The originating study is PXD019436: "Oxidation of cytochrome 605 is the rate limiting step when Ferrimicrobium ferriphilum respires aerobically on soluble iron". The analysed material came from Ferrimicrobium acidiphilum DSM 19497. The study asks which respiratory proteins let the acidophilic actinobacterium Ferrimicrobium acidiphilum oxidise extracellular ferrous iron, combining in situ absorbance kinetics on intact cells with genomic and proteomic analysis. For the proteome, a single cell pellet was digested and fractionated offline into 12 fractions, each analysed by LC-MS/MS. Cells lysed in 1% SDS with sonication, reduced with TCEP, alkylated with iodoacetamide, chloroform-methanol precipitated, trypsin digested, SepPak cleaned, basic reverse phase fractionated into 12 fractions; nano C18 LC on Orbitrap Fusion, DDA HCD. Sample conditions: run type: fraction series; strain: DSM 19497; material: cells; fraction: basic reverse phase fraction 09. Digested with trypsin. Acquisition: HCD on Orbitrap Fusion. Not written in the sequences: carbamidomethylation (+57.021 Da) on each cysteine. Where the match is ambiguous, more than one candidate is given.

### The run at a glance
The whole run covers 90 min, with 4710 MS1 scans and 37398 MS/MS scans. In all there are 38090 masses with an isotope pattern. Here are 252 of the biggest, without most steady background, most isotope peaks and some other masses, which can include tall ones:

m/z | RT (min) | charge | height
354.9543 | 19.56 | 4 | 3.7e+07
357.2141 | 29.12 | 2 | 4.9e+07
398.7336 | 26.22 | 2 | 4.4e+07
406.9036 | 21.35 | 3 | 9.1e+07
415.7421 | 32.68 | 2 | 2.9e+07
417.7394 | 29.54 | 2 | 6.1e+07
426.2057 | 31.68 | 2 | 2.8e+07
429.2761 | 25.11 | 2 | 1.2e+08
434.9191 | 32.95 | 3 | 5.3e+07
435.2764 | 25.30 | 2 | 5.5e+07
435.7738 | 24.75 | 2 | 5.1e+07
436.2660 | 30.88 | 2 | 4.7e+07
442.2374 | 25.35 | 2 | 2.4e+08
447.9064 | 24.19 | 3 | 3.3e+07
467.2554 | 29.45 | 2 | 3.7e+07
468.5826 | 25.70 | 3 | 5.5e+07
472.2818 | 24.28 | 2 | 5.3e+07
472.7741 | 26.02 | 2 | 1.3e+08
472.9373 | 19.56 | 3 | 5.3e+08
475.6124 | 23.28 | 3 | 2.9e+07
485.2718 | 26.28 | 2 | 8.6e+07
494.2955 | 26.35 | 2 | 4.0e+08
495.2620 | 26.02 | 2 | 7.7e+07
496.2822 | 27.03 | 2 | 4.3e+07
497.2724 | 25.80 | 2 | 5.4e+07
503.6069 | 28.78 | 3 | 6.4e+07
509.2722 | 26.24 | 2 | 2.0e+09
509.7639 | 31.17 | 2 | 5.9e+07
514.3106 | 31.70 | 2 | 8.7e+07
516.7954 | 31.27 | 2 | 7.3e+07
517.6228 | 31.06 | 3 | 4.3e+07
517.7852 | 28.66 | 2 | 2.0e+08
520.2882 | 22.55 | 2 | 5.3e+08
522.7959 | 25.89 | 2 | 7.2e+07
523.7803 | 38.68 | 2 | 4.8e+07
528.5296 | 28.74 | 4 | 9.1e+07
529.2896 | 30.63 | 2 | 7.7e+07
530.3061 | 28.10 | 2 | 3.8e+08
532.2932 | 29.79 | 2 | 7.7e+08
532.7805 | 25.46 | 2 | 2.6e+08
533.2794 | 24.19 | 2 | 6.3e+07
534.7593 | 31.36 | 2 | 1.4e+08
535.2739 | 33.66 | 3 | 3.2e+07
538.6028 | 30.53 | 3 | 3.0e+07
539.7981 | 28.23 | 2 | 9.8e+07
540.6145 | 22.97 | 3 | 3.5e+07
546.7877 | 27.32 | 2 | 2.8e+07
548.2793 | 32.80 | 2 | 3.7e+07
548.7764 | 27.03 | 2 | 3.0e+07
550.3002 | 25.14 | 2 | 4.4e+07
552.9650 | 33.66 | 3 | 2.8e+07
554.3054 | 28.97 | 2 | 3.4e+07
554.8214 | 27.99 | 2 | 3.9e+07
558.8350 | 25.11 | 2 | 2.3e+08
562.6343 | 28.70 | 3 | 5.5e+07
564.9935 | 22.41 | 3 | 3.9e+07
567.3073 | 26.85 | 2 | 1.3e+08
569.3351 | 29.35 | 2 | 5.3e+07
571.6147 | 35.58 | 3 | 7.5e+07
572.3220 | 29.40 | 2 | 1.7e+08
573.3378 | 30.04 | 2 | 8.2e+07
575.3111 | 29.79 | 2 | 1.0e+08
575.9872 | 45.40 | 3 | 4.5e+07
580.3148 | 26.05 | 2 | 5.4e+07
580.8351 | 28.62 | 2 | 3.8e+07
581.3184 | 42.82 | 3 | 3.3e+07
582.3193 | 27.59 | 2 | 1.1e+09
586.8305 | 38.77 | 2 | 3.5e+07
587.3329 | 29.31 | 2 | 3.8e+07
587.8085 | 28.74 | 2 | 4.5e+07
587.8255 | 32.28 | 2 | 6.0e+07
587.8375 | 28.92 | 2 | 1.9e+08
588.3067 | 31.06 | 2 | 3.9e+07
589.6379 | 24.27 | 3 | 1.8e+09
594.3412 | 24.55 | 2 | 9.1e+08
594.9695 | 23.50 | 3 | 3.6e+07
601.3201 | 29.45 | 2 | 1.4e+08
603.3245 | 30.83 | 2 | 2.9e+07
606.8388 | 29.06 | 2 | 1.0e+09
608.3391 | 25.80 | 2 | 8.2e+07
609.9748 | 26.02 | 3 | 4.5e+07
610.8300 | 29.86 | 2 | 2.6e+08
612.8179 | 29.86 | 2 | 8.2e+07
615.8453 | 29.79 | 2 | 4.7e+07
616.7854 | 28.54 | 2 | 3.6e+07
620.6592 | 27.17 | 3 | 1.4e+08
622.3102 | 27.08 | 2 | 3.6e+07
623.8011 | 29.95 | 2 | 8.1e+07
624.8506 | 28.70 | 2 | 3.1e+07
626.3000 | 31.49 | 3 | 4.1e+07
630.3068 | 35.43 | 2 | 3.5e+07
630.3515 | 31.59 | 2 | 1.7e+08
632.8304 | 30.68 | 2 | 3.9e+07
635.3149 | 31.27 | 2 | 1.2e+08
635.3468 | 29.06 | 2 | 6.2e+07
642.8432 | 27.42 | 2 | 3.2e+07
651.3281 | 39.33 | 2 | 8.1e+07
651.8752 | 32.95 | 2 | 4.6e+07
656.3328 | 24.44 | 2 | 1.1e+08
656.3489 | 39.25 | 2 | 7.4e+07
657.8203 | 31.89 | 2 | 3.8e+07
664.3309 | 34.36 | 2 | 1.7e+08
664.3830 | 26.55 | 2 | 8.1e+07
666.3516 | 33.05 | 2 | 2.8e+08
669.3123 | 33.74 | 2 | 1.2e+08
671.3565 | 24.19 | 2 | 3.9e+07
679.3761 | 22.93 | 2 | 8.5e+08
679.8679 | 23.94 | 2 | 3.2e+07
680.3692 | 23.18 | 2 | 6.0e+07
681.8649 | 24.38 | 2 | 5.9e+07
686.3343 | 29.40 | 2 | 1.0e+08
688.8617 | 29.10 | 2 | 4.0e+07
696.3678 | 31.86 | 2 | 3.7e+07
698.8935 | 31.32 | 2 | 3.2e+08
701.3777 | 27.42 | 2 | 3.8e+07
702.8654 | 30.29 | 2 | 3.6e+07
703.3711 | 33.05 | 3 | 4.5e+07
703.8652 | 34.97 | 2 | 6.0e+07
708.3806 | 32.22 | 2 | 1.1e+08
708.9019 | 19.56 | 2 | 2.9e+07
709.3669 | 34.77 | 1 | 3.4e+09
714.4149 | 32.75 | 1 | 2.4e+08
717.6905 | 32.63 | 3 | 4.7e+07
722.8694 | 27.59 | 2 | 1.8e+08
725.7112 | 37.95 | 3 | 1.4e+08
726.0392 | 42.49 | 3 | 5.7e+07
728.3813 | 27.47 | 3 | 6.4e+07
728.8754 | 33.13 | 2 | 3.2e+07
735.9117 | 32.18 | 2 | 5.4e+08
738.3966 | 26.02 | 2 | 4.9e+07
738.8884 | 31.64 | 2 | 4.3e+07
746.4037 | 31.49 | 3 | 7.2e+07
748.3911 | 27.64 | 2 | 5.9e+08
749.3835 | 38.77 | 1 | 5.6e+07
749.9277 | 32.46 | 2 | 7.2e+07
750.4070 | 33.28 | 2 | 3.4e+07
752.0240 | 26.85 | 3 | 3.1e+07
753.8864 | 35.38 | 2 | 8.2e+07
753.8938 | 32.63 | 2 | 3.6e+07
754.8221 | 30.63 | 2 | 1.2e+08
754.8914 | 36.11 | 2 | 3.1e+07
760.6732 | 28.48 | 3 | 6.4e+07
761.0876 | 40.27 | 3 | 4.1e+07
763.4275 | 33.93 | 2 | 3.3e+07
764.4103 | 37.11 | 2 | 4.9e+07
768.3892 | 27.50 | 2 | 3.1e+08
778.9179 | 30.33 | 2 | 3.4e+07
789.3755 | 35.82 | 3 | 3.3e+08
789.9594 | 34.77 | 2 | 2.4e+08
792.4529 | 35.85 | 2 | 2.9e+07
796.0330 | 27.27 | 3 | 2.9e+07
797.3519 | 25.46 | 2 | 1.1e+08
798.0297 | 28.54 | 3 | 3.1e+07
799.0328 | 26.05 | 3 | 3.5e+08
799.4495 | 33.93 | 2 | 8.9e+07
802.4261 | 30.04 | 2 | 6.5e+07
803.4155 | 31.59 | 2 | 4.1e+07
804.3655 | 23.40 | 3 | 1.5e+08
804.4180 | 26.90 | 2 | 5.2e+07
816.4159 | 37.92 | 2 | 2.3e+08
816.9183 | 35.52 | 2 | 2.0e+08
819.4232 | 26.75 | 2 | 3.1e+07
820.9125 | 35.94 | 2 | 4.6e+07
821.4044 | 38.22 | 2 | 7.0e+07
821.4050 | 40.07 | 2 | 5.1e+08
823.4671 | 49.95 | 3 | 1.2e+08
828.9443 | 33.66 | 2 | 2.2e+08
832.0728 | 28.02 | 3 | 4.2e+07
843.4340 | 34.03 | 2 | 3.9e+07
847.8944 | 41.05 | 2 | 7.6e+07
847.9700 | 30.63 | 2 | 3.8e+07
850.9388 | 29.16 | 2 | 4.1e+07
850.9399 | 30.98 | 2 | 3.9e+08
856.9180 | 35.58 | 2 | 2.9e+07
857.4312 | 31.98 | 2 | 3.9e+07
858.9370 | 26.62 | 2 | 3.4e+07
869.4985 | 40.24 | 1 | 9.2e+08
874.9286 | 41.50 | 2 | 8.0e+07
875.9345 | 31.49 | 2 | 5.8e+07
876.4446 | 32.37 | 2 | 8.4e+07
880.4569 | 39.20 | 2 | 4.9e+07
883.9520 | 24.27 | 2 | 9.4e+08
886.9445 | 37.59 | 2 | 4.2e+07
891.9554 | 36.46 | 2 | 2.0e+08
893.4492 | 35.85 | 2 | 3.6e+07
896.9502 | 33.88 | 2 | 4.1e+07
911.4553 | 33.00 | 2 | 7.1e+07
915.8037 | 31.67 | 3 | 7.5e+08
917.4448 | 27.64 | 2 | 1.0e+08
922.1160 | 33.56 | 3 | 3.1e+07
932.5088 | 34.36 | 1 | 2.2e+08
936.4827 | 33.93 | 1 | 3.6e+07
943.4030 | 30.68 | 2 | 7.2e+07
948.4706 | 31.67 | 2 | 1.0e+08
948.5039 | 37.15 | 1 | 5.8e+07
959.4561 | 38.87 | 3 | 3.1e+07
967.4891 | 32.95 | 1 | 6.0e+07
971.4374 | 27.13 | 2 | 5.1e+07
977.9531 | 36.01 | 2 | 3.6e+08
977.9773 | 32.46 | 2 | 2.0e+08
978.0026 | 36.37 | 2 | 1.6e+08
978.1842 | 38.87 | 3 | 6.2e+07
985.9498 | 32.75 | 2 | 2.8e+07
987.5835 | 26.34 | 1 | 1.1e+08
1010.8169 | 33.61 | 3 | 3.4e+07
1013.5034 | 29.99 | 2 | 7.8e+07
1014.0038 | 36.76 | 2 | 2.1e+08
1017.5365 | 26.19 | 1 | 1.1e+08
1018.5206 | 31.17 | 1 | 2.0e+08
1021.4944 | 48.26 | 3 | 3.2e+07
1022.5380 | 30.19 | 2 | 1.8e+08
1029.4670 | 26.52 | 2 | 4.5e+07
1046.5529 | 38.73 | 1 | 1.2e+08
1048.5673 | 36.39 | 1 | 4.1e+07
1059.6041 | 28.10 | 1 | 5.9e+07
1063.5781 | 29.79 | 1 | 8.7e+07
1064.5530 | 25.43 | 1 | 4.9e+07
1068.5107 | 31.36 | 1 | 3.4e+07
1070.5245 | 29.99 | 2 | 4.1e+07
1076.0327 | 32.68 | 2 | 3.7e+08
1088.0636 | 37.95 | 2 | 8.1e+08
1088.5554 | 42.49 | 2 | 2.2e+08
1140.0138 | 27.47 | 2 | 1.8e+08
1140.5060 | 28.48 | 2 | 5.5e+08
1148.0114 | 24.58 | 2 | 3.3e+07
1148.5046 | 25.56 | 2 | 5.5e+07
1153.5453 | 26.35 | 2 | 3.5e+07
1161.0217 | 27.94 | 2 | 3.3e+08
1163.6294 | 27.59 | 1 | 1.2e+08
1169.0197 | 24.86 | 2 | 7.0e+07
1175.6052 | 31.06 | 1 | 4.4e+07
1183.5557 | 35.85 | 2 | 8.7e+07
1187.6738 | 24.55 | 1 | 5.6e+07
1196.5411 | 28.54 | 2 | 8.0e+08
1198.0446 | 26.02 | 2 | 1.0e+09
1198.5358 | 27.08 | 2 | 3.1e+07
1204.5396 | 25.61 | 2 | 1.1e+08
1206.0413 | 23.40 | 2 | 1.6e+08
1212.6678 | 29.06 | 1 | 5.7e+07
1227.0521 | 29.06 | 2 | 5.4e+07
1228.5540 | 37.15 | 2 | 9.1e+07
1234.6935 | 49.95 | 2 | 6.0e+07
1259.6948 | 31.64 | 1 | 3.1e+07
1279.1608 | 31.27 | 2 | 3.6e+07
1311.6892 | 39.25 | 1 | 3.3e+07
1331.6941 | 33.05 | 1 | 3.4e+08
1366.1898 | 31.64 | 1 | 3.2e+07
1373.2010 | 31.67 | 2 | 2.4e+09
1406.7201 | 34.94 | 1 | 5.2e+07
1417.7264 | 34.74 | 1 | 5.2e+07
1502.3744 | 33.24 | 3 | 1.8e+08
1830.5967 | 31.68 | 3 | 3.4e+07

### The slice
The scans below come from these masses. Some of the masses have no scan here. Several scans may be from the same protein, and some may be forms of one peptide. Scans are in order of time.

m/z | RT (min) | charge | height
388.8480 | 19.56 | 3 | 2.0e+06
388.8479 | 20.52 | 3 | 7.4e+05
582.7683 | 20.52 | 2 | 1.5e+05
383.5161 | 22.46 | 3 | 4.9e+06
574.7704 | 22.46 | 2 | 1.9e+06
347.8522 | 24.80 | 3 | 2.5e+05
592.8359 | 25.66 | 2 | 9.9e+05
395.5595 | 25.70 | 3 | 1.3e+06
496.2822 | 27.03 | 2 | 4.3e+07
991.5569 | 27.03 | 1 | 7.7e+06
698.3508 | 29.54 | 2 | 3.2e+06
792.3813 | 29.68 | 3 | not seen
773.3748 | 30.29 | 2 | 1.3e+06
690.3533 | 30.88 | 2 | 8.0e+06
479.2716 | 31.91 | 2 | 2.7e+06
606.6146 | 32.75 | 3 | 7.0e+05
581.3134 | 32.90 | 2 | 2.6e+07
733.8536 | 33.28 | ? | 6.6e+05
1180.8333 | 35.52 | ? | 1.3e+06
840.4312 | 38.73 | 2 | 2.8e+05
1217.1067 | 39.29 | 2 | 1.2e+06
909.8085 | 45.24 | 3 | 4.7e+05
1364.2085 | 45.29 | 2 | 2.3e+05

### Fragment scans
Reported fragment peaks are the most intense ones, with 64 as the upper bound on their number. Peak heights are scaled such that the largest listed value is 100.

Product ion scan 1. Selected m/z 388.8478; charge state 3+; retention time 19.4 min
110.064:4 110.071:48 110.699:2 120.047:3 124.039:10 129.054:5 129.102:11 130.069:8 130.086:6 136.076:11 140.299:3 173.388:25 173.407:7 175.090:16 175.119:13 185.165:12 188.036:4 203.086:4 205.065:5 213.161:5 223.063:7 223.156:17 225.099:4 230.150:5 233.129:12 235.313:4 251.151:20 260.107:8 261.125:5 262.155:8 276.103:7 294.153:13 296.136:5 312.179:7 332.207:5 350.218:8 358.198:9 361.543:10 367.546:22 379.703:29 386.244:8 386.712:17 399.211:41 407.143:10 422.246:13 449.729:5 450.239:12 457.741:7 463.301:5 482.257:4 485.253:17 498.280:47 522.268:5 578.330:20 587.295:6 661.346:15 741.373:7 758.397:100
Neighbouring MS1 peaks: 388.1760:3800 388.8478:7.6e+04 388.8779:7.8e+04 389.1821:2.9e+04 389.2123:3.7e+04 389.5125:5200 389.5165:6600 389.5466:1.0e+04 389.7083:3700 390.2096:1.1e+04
Possible identities:
1. MAGM(ox)PYVSHR | 0.80
2. M(ox)AGMPYVSHR | 0.15
Fragment matches for the leading candidate: 110.071 is imm H | 136.076 is imm Y | 175.090 is a2 | 175.119 is y1 | 203.086 is b2 | 205.065 is int. GM(ox) | 225.099 is int. SH | 233.129 is int. PY-28 | 260.107 is b3 | 261.125 is int. PY | 276.103 is int. AGM(ox) | 312.179 is y2 | 379.703 is y6^2 | 399.211 is y3 | 407.143 is b4 | 498.280 is y4 | 661.346 is y5 | 741.373 is y6-17 | 758.397 is y6
Likely also present: HLVLDHGVM(ox)K, 3+, precursor 388.88. Ions: 251.151 is b2 | 350.218 is b3 | 450.239 is y4 | 463.301 is b4 | 578.330 is b5 | 587.295 is y5

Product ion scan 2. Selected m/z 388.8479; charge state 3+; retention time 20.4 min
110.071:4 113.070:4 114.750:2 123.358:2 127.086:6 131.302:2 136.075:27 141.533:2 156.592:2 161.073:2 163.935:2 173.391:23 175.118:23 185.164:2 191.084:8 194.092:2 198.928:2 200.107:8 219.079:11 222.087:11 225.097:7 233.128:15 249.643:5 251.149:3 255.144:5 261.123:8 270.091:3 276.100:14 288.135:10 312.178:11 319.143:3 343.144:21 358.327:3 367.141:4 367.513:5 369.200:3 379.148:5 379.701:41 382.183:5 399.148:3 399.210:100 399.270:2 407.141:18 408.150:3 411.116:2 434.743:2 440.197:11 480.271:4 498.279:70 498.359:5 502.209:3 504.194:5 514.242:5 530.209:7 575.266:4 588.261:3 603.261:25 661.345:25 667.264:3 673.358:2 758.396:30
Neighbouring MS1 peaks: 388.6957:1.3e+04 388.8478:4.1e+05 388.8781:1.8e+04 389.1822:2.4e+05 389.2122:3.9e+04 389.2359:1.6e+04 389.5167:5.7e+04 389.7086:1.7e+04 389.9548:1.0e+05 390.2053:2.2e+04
Possible identities:
1. M(ox)AGMPYVSHR | 0.99
Fragment matches: 110.071 is imm H | 136.075 is imm Y | 156.592 is y2^2 | 175.118 is y1 | 191.084 is a2 | 200.107 is y3^2 | 219.079 is b2 | 225.097 is int. SH | 233.128 is int. PY-28 | 249.643 is y4^2 | 261.123 is int. PY | 276.100 is b3 | 312.178 is y2 | 343.144 is b4-64 | 367.513 is precursor-64^3 | 379.148 is a4 | 379.701 is y6^2 | 382.183 is y3-17 | 399.210 is y3 | 407.141 is b4 | 440.197 is b5-64 | 480.271 is y4-18 | 498.279 is y4 | 504.194 is b5 | 603.261 is b6-64 | 661.345 is y5 | 667.264 is b6 | 758.396 is y6

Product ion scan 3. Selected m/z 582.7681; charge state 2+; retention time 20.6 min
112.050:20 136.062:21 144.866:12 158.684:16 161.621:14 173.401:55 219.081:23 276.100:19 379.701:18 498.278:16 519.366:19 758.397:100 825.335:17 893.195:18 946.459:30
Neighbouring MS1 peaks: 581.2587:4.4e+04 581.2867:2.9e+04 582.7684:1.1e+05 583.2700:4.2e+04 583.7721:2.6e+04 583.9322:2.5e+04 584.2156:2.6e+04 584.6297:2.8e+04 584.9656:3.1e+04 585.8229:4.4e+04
Same neutral mass as scan 2, at another charge and at about the same time. Recurring here: scan 2's b2, b3, y4, y6 and y6^2.
Possible identities:
1. M(ox)AGMPYVSHR | 0.90
Fragment matches: 219.081 is b2 | 276.100 is b3 | 379.701 is y6^2 | 498.278 is y4 | 758.397 is y6 | 946.459 is y8

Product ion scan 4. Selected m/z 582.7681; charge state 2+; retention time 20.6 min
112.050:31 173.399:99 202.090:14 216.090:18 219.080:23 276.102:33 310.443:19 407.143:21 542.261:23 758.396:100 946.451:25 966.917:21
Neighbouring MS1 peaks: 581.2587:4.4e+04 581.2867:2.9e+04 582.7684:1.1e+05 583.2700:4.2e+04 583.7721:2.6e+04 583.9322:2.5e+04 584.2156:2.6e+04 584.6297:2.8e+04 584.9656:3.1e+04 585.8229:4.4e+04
The same precursor as scan 3 and at about the same time. The peaks in common include scan 3's b2, b3, y6 and y8.
Possible identities:
1. M(ox)AGMPYVSHR | 0.90
Fragment matches: 219.080 is b2 | 276.102 is b3 | 407.143 is b4 | 758.396 is y6 | 946.451 is y8

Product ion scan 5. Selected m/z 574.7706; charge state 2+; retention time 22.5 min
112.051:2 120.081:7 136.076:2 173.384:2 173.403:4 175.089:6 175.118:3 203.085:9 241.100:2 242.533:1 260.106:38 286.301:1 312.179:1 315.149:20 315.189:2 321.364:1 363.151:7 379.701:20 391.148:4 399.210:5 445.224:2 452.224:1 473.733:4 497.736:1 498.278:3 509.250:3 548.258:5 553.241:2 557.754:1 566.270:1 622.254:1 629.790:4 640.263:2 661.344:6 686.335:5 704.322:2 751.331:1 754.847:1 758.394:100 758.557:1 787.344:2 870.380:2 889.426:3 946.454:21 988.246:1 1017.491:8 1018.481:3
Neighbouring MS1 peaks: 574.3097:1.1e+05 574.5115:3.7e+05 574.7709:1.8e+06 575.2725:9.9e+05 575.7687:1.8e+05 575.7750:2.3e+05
Compared with scan 3, this peptide measures about 16.00 Da lighter. The peaks in common include that scan's y4, y6, y6^2 and y8. Moved by the same mass: that scan's b2 to 203.085, b3 to 260.106.
Possible identities:
1. MAGMPYVSHR | 0.99
Fragment matches: 136.076 is imm Y | 175.089 is a2 | 175.118 is y1 | 203.085 is b2 | 260.106 is b3 | 312.179 is y2 | 363.151 is a4 | 379.701 is y6^2 | 391.148 is b4 | 399.210 is y3 | 445.224 is y7^2 | 473.733 is y8^2 | 498.278 is y4 | 509.250 is y9^2 | 661.344 is y5 | 758.394 is y6 | 889.426 is y7 | 946.454 is y8 | 1017.491 is y9

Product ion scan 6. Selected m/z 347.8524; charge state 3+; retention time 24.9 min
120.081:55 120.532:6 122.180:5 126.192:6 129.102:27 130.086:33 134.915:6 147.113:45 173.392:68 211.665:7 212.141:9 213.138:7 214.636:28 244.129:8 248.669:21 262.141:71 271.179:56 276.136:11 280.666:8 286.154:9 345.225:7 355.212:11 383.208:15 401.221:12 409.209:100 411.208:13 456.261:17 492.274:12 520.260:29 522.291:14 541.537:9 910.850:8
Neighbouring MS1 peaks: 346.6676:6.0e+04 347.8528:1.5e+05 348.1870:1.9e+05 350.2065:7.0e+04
Possible identities:
1. M(ox)KPFIFDK | 0.99
Fragment matches: 120.081 is imm F | 129.102 is y1-18 | 130.086 is y1-17 | 147.113 is y1 | 212.141 is b2-64 | 244.129 is y2-18 | 262.141 is y2 | 276.136 is b2 | 409.209 is y3 | 456.261 is b4-64 | 520.260 is b4 | 522.291 is y4

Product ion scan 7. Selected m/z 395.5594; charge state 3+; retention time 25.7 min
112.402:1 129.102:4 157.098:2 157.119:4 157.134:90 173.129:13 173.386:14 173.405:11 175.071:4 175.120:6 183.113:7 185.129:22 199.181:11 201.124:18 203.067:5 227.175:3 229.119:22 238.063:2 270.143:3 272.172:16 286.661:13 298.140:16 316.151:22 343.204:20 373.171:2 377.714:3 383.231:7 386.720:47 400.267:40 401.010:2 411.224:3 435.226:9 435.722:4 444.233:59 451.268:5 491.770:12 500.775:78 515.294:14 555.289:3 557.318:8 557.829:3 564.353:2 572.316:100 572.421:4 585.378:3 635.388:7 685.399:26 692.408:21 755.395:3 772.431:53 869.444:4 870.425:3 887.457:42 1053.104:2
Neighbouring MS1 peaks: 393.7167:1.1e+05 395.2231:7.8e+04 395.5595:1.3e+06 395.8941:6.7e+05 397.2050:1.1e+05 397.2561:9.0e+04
Possible identities:
1. ALLDSLGDKPR | 0.99
Fragment matches: 157.134 is a2 | 173.129 is int. SL-28 | 175.071 is int. DS-28 | 175.120 is y1 | 183.113 is int. SL-18 | 185.129 is b2 | 199.181 is int. LL-28 | 201.124 is int. SL | 203.067 is int. DS | 227.175 is int. LL | 229.119 is int. LD | 272.172 is y2 | 286.661 is y5^2 | 298.140 is int. LDS-18 | 316.151 is int. LDS | 343.204 is y6^2 | 373.171 is int. DSLG | 377.714 is y7-18^2 | 386.720 is y7^2 | 400.267 is y3 | 435.226 is y8-18^2 | 435.722 is y8-17^2 | 444.233 is y8^2 | 491.770 is y9-18^2 | 500.775 is y9^2 | 515.294 is y4 | 555.289 is y5-17 | 557.318 is y10^2 | 572.316 is y5 | 685.399 is y6 | 772.431 is y7 | 869.444 is y8-18 | 870.425 is y8-17 | 887.457 is y8

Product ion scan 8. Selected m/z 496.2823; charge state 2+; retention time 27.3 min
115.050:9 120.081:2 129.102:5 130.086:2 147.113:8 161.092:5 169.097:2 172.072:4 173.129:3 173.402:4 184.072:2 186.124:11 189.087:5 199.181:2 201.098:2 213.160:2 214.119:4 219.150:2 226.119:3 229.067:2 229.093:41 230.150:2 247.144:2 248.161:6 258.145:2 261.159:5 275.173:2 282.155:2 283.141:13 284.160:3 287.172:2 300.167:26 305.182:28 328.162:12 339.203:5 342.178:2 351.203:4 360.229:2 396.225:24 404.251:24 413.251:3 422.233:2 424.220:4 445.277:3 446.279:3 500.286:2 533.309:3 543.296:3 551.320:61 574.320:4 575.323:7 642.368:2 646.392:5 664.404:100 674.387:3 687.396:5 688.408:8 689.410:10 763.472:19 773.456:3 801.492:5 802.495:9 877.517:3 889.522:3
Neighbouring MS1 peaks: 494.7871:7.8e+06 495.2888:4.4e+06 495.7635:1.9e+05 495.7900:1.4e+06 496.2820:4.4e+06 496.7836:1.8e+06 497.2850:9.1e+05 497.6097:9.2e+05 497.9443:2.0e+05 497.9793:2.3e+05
Possible identities:
1. GGNVLFVGTK | 0.99
Fragment matches: 115.050 is b2 | 120.081 is imm F | 129.102 is y1-18 | 130.086 is y1-17 | 147.113 is y1 | 172.072 is int. GN | 186.124 is int. NV-28 | 201.098 is a3 | 213.160 is int. VL | 214.119 is int. NV | 219.150 is int. FV-28 | 229.093 is b3 | 230.150 is y2-18 | 247.144 is int. FV | 248.161 is y2 | 258.145 is int. VGT | 261.159 is int. LF | 287.172 is y3-18 | 300.167 is a4 | 305.182 is y3 | 328.162 is b4 | 360.229 is int. VLF | 404.251 is y4 | 424.220 is b5-17 | 533.309 is y5-18 | 551.320 is y5 | 646.392 is y6-18 | 664.404 is y6 | 763.472 is y7 | 877.517 is y8

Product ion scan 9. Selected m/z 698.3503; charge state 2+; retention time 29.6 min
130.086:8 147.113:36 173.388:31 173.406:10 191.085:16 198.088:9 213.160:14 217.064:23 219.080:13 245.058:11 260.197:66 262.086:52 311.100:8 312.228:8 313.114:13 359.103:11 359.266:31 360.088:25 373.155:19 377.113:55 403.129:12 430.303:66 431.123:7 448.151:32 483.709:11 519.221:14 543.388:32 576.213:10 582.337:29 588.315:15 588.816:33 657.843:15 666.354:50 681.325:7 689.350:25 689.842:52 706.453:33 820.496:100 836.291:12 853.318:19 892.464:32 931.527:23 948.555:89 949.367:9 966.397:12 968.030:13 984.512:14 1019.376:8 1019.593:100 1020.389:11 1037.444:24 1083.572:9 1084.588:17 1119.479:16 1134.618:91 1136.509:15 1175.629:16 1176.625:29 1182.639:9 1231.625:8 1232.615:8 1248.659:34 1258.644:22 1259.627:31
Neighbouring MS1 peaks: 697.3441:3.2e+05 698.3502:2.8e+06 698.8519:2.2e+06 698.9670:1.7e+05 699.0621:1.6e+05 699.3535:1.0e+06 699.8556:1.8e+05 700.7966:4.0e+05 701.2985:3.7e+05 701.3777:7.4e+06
Possible identities:
1. M(ox)NDAQNYIAVIK | 0.99
Fragment matches: 130.086 is y1-17 | 147.113 is y1 | 198.088 is b2-64 | 213.160 is int. VI | 245.058 is b2-17 | 260.197 is y2 | 262.086 is b2 | 313.114 is b3-64 | 359.103 is b3-18 | 359.266 is y3 | 360.088 is b3-17 | 377.113 is b3 | 430.303 is y4 | 431.123 is b4-17 | 448.151 is b4 | 543.388 is y5 | 576.213 is b5 | 666.354 is precursor-64^2 | 689.350 is precursor-18^2 | 689.842 is precursor-17^2 | 706.453 is y6 | 820.496 is y7 | 836.291 is b7-17 | 853.318 is b7 | 931.527 is y8-17 | 948.555 is y8 | 949.367 is b8-17 | 966.397 is b8 | 1019.593 is y9 | 1037.444 is b9 | 1119.479 is b10-17 | 1134.618 is y10 | 1136.509 is b10 | 1231.625 is y11-17 | 1248.659 is y11

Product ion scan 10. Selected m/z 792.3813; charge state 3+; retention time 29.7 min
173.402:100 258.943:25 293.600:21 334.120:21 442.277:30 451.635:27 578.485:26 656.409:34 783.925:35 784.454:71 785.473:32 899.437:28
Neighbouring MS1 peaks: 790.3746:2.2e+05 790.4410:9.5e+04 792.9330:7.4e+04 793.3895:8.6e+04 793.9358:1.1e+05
Possible identities:
1. GSDM(ox)ETGQHVFETGVQITPAVR | 0.60
Fragment matches: 442.277 is y4 | 656.409 is y6 | 784.454 is y7

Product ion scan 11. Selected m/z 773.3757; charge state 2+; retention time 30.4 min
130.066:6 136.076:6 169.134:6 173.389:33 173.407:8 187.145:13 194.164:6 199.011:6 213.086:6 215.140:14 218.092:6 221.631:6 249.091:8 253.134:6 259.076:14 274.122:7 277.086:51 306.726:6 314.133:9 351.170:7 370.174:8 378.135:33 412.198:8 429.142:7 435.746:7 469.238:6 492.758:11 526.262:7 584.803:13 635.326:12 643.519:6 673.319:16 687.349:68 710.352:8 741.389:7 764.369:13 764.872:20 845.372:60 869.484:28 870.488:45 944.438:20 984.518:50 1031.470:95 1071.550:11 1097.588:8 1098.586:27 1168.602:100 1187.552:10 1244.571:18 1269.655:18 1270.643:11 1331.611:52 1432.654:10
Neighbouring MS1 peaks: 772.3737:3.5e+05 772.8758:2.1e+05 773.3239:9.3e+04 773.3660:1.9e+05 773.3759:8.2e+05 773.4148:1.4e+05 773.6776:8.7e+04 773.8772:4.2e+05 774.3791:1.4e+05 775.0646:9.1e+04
Possible identities:
1. ITSGGVSVGDFDYTK | 0.99
Fragment matches: 136.076 is imm Y | 187.145 is a2 | 215.140 is b2 | 673.319 is y5 | 764.369 is precursor-18^2 | 764.872 is precursor-17^2 | 845.372 is y7 | 944.438 is y8 | 1031.470 is y9 | 1187.552 is y11 | 1244.571 is y12 | 1331.611 is y13 | 1432.654 is y14

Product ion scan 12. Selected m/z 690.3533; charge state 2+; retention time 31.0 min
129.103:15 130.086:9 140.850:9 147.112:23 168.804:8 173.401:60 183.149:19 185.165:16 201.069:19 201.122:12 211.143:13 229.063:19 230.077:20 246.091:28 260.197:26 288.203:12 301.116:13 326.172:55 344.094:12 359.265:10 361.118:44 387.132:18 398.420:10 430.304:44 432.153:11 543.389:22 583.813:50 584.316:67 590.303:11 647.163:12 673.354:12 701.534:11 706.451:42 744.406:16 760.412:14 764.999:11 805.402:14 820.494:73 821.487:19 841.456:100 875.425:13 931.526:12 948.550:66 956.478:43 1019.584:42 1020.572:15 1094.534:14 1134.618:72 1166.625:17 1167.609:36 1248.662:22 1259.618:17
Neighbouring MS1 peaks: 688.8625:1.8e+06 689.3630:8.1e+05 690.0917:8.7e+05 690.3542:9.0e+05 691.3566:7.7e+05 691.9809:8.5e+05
Relative to scan 9, the neutral mass is about 15.99 Da lighter. Recurring here: that scan's y4, y5, y6, y7, y8, y9, y10 and y11. Shifted by that mass: that scan's b2 to 246.091, b3 to 361.118, b4 to 432.153.
Possible identities:
1. MNDAQNYIAVIK | 0.99
Fragment matches: 129.103 is y1-18 | 130.086 is y1-17 | 147.112 is y1 | 229.063 is b2-17 | 230.077 is int. ND | 246.091 is b2 | 260.197 is y2 | 301.116 is int. NDA | 344.094 is b3-17 | 359.265 is y3 | 361.118 is b3 | 430.304 is y4 | 432.153 is b4 | 543.389 is y5 | 706.451 is y6 | 820.494 is y7 | 931.526 is y8-17 | 948.550 is y8 | 1019.584 is y9 | 1134.618 is y10 | 1248.662 is y11

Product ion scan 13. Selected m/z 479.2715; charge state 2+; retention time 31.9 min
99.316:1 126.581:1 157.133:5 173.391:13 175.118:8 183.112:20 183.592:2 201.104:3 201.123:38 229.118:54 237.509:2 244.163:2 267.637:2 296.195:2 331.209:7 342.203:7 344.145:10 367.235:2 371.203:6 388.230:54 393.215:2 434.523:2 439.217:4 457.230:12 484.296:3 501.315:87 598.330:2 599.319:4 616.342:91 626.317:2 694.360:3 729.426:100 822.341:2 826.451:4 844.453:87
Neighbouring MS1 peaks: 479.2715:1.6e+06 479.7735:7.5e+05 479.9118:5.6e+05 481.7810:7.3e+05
Possible identities:
1. LDLN(deam)LGGVR | 0.99
Fragment matches: 175.118 is y1 | 201.123 is a2 | 229.118 is b2 | 331.209 is y3 | 342.203 is b3 | 344.145 is int. DLN(deam) | 371.203 is y4-17 | 388.230 is y4 | 439.217 is b4-18 | 457.230 is b4 | 501.315 is y5 | 599.319 is y6-17 | 616.342 is y6 | 729.426 is y7 | 844.453 is y8

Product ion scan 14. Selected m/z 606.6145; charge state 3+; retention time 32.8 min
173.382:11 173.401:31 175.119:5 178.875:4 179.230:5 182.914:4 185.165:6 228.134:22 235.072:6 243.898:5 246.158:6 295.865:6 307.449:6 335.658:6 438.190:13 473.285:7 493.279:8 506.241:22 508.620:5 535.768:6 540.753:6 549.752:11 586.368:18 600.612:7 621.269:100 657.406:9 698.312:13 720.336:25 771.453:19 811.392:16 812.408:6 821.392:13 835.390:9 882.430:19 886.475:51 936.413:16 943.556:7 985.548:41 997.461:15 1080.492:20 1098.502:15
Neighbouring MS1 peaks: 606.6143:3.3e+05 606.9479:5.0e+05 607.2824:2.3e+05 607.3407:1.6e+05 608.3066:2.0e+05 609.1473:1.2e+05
Possible identities:
1. NWHPYLADTVDEMAR | 0.99
Fragment matches: 175.119 is y1 | 246.158 is y2 | 438.190 is b3 | 506.241 is y4 | 540.753 is b9-18^2 | 549.752 is b9^2 | 600.612 is precursor-18^3 | 621.269 is y5 | 698.312 is b5 | 720.336 is y6 | 811.392 is b6 | 821.392 is y7 | 882.430 is b7 | 936.413 is y8 | 997.461 is b8 | 1080.492 is b9-18 | 1098.502 is b9
Likely also present: LNVDNALQVAR, 2+, precursor 606.84. Ions: 228.134 is b2 | 473.285 is y4 | 586.368 is y5 | 657.406 is y6 | 771.453 is y7 | 886.475 is y8 | 985.548 is y9

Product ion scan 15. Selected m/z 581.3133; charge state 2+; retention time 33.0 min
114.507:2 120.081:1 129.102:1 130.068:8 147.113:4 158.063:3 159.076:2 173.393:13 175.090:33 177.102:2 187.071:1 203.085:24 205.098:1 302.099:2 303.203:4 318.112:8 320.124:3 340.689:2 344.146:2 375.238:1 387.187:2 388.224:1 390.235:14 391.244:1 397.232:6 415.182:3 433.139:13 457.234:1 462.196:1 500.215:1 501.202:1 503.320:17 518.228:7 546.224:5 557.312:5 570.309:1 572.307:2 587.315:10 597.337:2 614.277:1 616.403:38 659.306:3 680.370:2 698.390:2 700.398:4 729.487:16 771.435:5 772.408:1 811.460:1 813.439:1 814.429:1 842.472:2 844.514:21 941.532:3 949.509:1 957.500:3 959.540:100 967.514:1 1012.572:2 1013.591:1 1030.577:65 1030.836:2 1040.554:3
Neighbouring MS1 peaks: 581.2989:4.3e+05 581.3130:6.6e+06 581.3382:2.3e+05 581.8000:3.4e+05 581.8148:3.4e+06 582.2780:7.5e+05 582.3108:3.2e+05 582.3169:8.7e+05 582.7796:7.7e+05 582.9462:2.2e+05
Possible identities:
1. MADDILLSGVK | 0.99
Fragment matches: 129.102 is y1-18 | 147.113 is y1 | 159.076 is int. AD-28 | 175.090 is a2 | 187.071 is int. AD | 203.085 is b2 | 302.099 is int. ADD | 303.203 is y3 | 318.112 is b3 | 344.146 is int. DDI | 390.235 is y4 | 415.182 is int. ADDI | 433.139 is b4 | 503.320 is y5 | 518.228 is a5 | 546.224 is b5 | 572.307 is precursor-18^2 | 616.403 is y6 | 659.306 is b6 | 729.487 is y7 | 844.514 is y8 | 941.532 is y9-18 | 959.540 is y9 | 1012.572 is y10-18 | 1030.577 is y10

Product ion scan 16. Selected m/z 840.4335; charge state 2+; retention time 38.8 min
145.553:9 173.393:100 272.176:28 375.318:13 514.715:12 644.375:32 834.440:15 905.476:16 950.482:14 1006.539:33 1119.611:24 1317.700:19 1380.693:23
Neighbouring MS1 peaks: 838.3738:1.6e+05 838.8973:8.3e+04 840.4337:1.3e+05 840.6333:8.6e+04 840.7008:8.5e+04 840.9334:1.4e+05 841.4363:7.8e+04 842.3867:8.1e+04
Possible identities:
1. WLGGM(ox)LTNFPTIASR | 0.90
Fragment matches: 272.176 is a2 | 644.375 is y6 | 905.476 is y8 | 1006.539 is y9 | 1119.611 is y10 | 1380.693 is y13

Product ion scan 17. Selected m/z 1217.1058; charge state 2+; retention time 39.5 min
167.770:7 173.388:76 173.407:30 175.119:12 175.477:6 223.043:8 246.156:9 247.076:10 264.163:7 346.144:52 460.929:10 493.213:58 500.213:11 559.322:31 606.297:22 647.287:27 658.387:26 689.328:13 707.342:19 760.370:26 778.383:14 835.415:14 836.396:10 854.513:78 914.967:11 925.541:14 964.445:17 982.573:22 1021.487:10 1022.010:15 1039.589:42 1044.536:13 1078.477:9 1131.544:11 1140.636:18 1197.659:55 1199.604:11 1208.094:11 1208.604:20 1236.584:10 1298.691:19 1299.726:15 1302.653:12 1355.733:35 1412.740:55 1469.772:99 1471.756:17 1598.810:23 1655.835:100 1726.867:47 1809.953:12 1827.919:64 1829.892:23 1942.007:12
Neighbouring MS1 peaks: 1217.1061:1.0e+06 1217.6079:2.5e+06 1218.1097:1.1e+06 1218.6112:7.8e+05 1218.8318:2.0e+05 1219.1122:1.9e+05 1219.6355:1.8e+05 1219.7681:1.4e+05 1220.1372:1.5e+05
Possible identities:
1. DMVFITAGEGGGTGTGGAPVVAEIAR | 0.99
Fragment matches: 175.119 is y1 | 246.156 is y2 | 247.076 is b2 | 346.144 is b3 | 493.213 is b4 | 559.322 is y5 | 606.297 is b5 | 658.387 is y6 | 689.328 is b6-18 | 707.342 is b6 | 760.370 is b7-18 | 778.383 is b7 | 854.513 is y8 | 925.541 is y9 | 964.445 is b9 | 982.573 is y10 | 1039.589 is y11 | 1044.536 is y23^2 | 1078.477 is b11 | 1140.636 is y12 | 1197.659 is y13 | 1208.094 is precursor-18^2 | 1208.604 is precursor-17^2 | 1298.691 is y14 | 1355.733 is y15 | 1412.740 is y16 | 1469.772 is y17 | 1598.810 is y18 | 1655.835 is y19 | 1726.867 is y20 | 1827.919 is y21

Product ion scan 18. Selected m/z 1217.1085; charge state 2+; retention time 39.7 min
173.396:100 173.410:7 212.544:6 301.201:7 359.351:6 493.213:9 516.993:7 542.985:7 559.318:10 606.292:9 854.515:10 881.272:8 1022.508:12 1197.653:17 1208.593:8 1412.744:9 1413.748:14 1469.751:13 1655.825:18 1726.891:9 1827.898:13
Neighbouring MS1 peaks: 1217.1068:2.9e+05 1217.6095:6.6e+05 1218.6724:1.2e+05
The same precursor as scan 17 and at about the same time. Shared peaks include that scan's y5, y8, y13, y16, y17, y19, y20 and y21.
Possible identities:
1. DMVFITAGEGGGTGTGGAPVVAEIAR | 0.90
Fragment matches: 493.213 is b4 | 559.318 is y5 | 606.292 is b5 | 854.515 is y8 | 1197.653 is y13 | 1208.593 is precursor-17^2 | 1412.744 is y16 | 1413.748 is y16 iso1 | 1469.751 is y17 | 1655.825 is y19 | 1726.891 is y20 | 1827.898 is y21

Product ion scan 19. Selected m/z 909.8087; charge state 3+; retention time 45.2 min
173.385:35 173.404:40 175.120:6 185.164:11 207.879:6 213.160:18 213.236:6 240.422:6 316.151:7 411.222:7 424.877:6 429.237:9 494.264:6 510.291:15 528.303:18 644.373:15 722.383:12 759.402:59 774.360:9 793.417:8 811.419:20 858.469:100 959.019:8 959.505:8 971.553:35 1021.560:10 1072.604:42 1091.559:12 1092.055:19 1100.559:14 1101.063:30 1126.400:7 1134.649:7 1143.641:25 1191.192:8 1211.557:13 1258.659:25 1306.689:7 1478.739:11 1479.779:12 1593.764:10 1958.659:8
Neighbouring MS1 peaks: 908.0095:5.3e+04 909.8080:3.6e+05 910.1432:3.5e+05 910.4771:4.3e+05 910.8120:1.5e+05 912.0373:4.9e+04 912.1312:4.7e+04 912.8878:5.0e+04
Possible identities:
1. VLVSEPDAPLLDGYDATLVDNELIR | 0.99
Fragment matches: 175.120 is y1 | 185.164 is a2 | 213.160 is b2 | 316.151 is int. VSE | 429.237 is int. LVSE | 494.264 is int. PDAPL | 510.291 is b5-18 | 528.303 is b5 | 644.373 is y5 | 722.383 is b7-18 | 759.402 is y6 | 793.417 is b8-18 | 811.419 is b8 | 858.469 is y7 | 971.553 is y8 | 1021.560 is b10 | 1072.604 is y9 | 1091.559 is y20-18^2 | 1092.055 is y20-17^2 | 1100.559 is y20^2 | 1101.063 is y20^2 iso1 | 1134.649 is b11 | 1143.641 is y10 | 1258.659 is y11 | 1306.689 is b13 | 1478.739 is y13 | 1593.764 is y14

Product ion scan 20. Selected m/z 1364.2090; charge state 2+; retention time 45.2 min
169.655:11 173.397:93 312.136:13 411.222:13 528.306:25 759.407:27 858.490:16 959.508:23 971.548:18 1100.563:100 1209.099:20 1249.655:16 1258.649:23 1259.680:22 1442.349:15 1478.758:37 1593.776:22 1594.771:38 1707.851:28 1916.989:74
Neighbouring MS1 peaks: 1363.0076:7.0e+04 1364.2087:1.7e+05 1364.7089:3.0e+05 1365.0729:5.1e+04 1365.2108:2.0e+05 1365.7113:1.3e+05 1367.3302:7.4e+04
The same neutral mass as scan 19, at another charge and at about the same time. The peaks in common include that scan's b5, y6, y8, y11, y13, y14 and y20^2.
Possible identities:
1. VLVSEPDAPLLDGYDATLVDNELIR | 0.90
Fragment matches: 528.306 is b5 | 759.407 is y6 | 971.548 is y8 | 1100.563 is y20^2 | 1249.655 is b12 | 1258.649 is y11 | 1478.758 is y13 | 1593.776 is y14 | 1594.771 is y14 iso1 | 1916.989 is y17

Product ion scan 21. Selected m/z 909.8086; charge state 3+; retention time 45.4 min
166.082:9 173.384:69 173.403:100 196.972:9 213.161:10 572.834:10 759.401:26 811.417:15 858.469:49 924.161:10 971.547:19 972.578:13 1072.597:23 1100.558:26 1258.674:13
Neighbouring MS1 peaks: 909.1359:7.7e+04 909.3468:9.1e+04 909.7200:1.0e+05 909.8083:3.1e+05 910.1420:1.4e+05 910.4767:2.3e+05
The same precursor as scan 19 and at about the same time. The peaks in common include that scan's b2, b8, y6, y7, y8, y9, y11 and y20^2.
Possible identities:
1. VLVSEPDAPLLDGYDATLVDNELIR | 0.90
Fragment matches: 213.161 is b2 | 759.401 is y6 | 811.417 is b8 | 858.469 is y7 | 971.547 is y8 | 1072.597 is y9 | 1100.558 is y20^2 | 1258.674 is y11

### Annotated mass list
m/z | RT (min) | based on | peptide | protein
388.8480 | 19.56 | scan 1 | MAGM(ox)PYVSHR (site uncertain) | rpsB
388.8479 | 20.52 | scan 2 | M(ox)AGMPYVSHR | rpsB
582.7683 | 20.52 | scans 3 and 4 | M(ox)AGMPYVSHR | rpsB
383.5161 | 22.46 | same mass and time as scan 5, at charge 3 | MAGMPYVSHR | rpsB
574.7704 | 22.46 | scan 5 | MAGMPYVSHR | rpsB
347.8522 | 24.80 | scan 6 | M(ox)KPFIFDK | rpsB
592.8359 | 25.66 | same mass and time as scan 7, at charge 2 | ALLDSLGDKPR | cysS1
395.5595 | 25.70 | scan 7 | ALLDSLGDKPR | cysS1
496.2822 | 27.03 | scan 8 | GGNVLFVGTK | rpsB
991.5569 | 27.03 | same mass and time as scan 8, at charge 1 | GGNVLFVGTK | rpsB
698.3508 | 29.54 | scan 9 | M(ox)NDAQNYIAVIK | ftsZ
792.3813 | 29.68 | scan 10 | GSDM(ox)ETGQHVFETGVQITPAVR (uncertain) | moeA, if the peptide is right
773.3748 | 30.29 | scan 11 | ITSGGVSVGDFDYTK | moeA
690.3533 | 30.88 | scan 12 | MNDAQNYIAVIK | ftsZ
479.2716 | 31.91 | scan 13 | LDLN(deam)LGGVR | rpsB
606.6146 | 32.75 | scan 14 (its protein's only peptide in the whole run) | NWHPYLADTVDEMAR | hemH (rests on one peptide)
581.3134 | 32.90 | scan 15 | MADDILLSGVK | ftsZ
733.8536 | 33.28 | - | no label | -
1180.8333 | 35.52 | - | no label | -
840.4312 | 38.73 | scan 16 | WLGGM(ox)LTNFPTIASR | rpsB
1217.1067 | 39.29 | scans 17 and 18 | DMVFITAGEGGGTGTGGAPVVAEIAR | ftsZ
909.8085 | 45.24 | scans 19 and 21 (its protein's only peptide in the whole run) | VLVSEPDAPLLDGYDATLVDNELIR | Putative metallo-hydrolase (A0A0D8FY33) (rests on one peptide)
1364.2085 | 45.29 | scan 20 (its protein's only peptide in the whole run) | VLVSEPDAPLLDGYDATLVDNELIR | Putative metallo-hydrolase (A0A0D8FY33) (rests on one peptide)

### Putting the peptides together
- Scans 1, 2, 3, 4, 5, 6, 8, 13 and 16: 5 peptides of Small ribosomal subunit protein uS2 (rpsB, A0A0D8FWS9). These scans cover residues 30-37, 67-76, 89-113 and 147-155 of its 245 residues.
- Scans 9, 12, 15, 17 and 18: 3 peptides of Cell division protein FtsZ (ftsZ, A0A0D8FTN2). These scans cover residues 1-12, 94-119 and 182-192 of its 370 residues.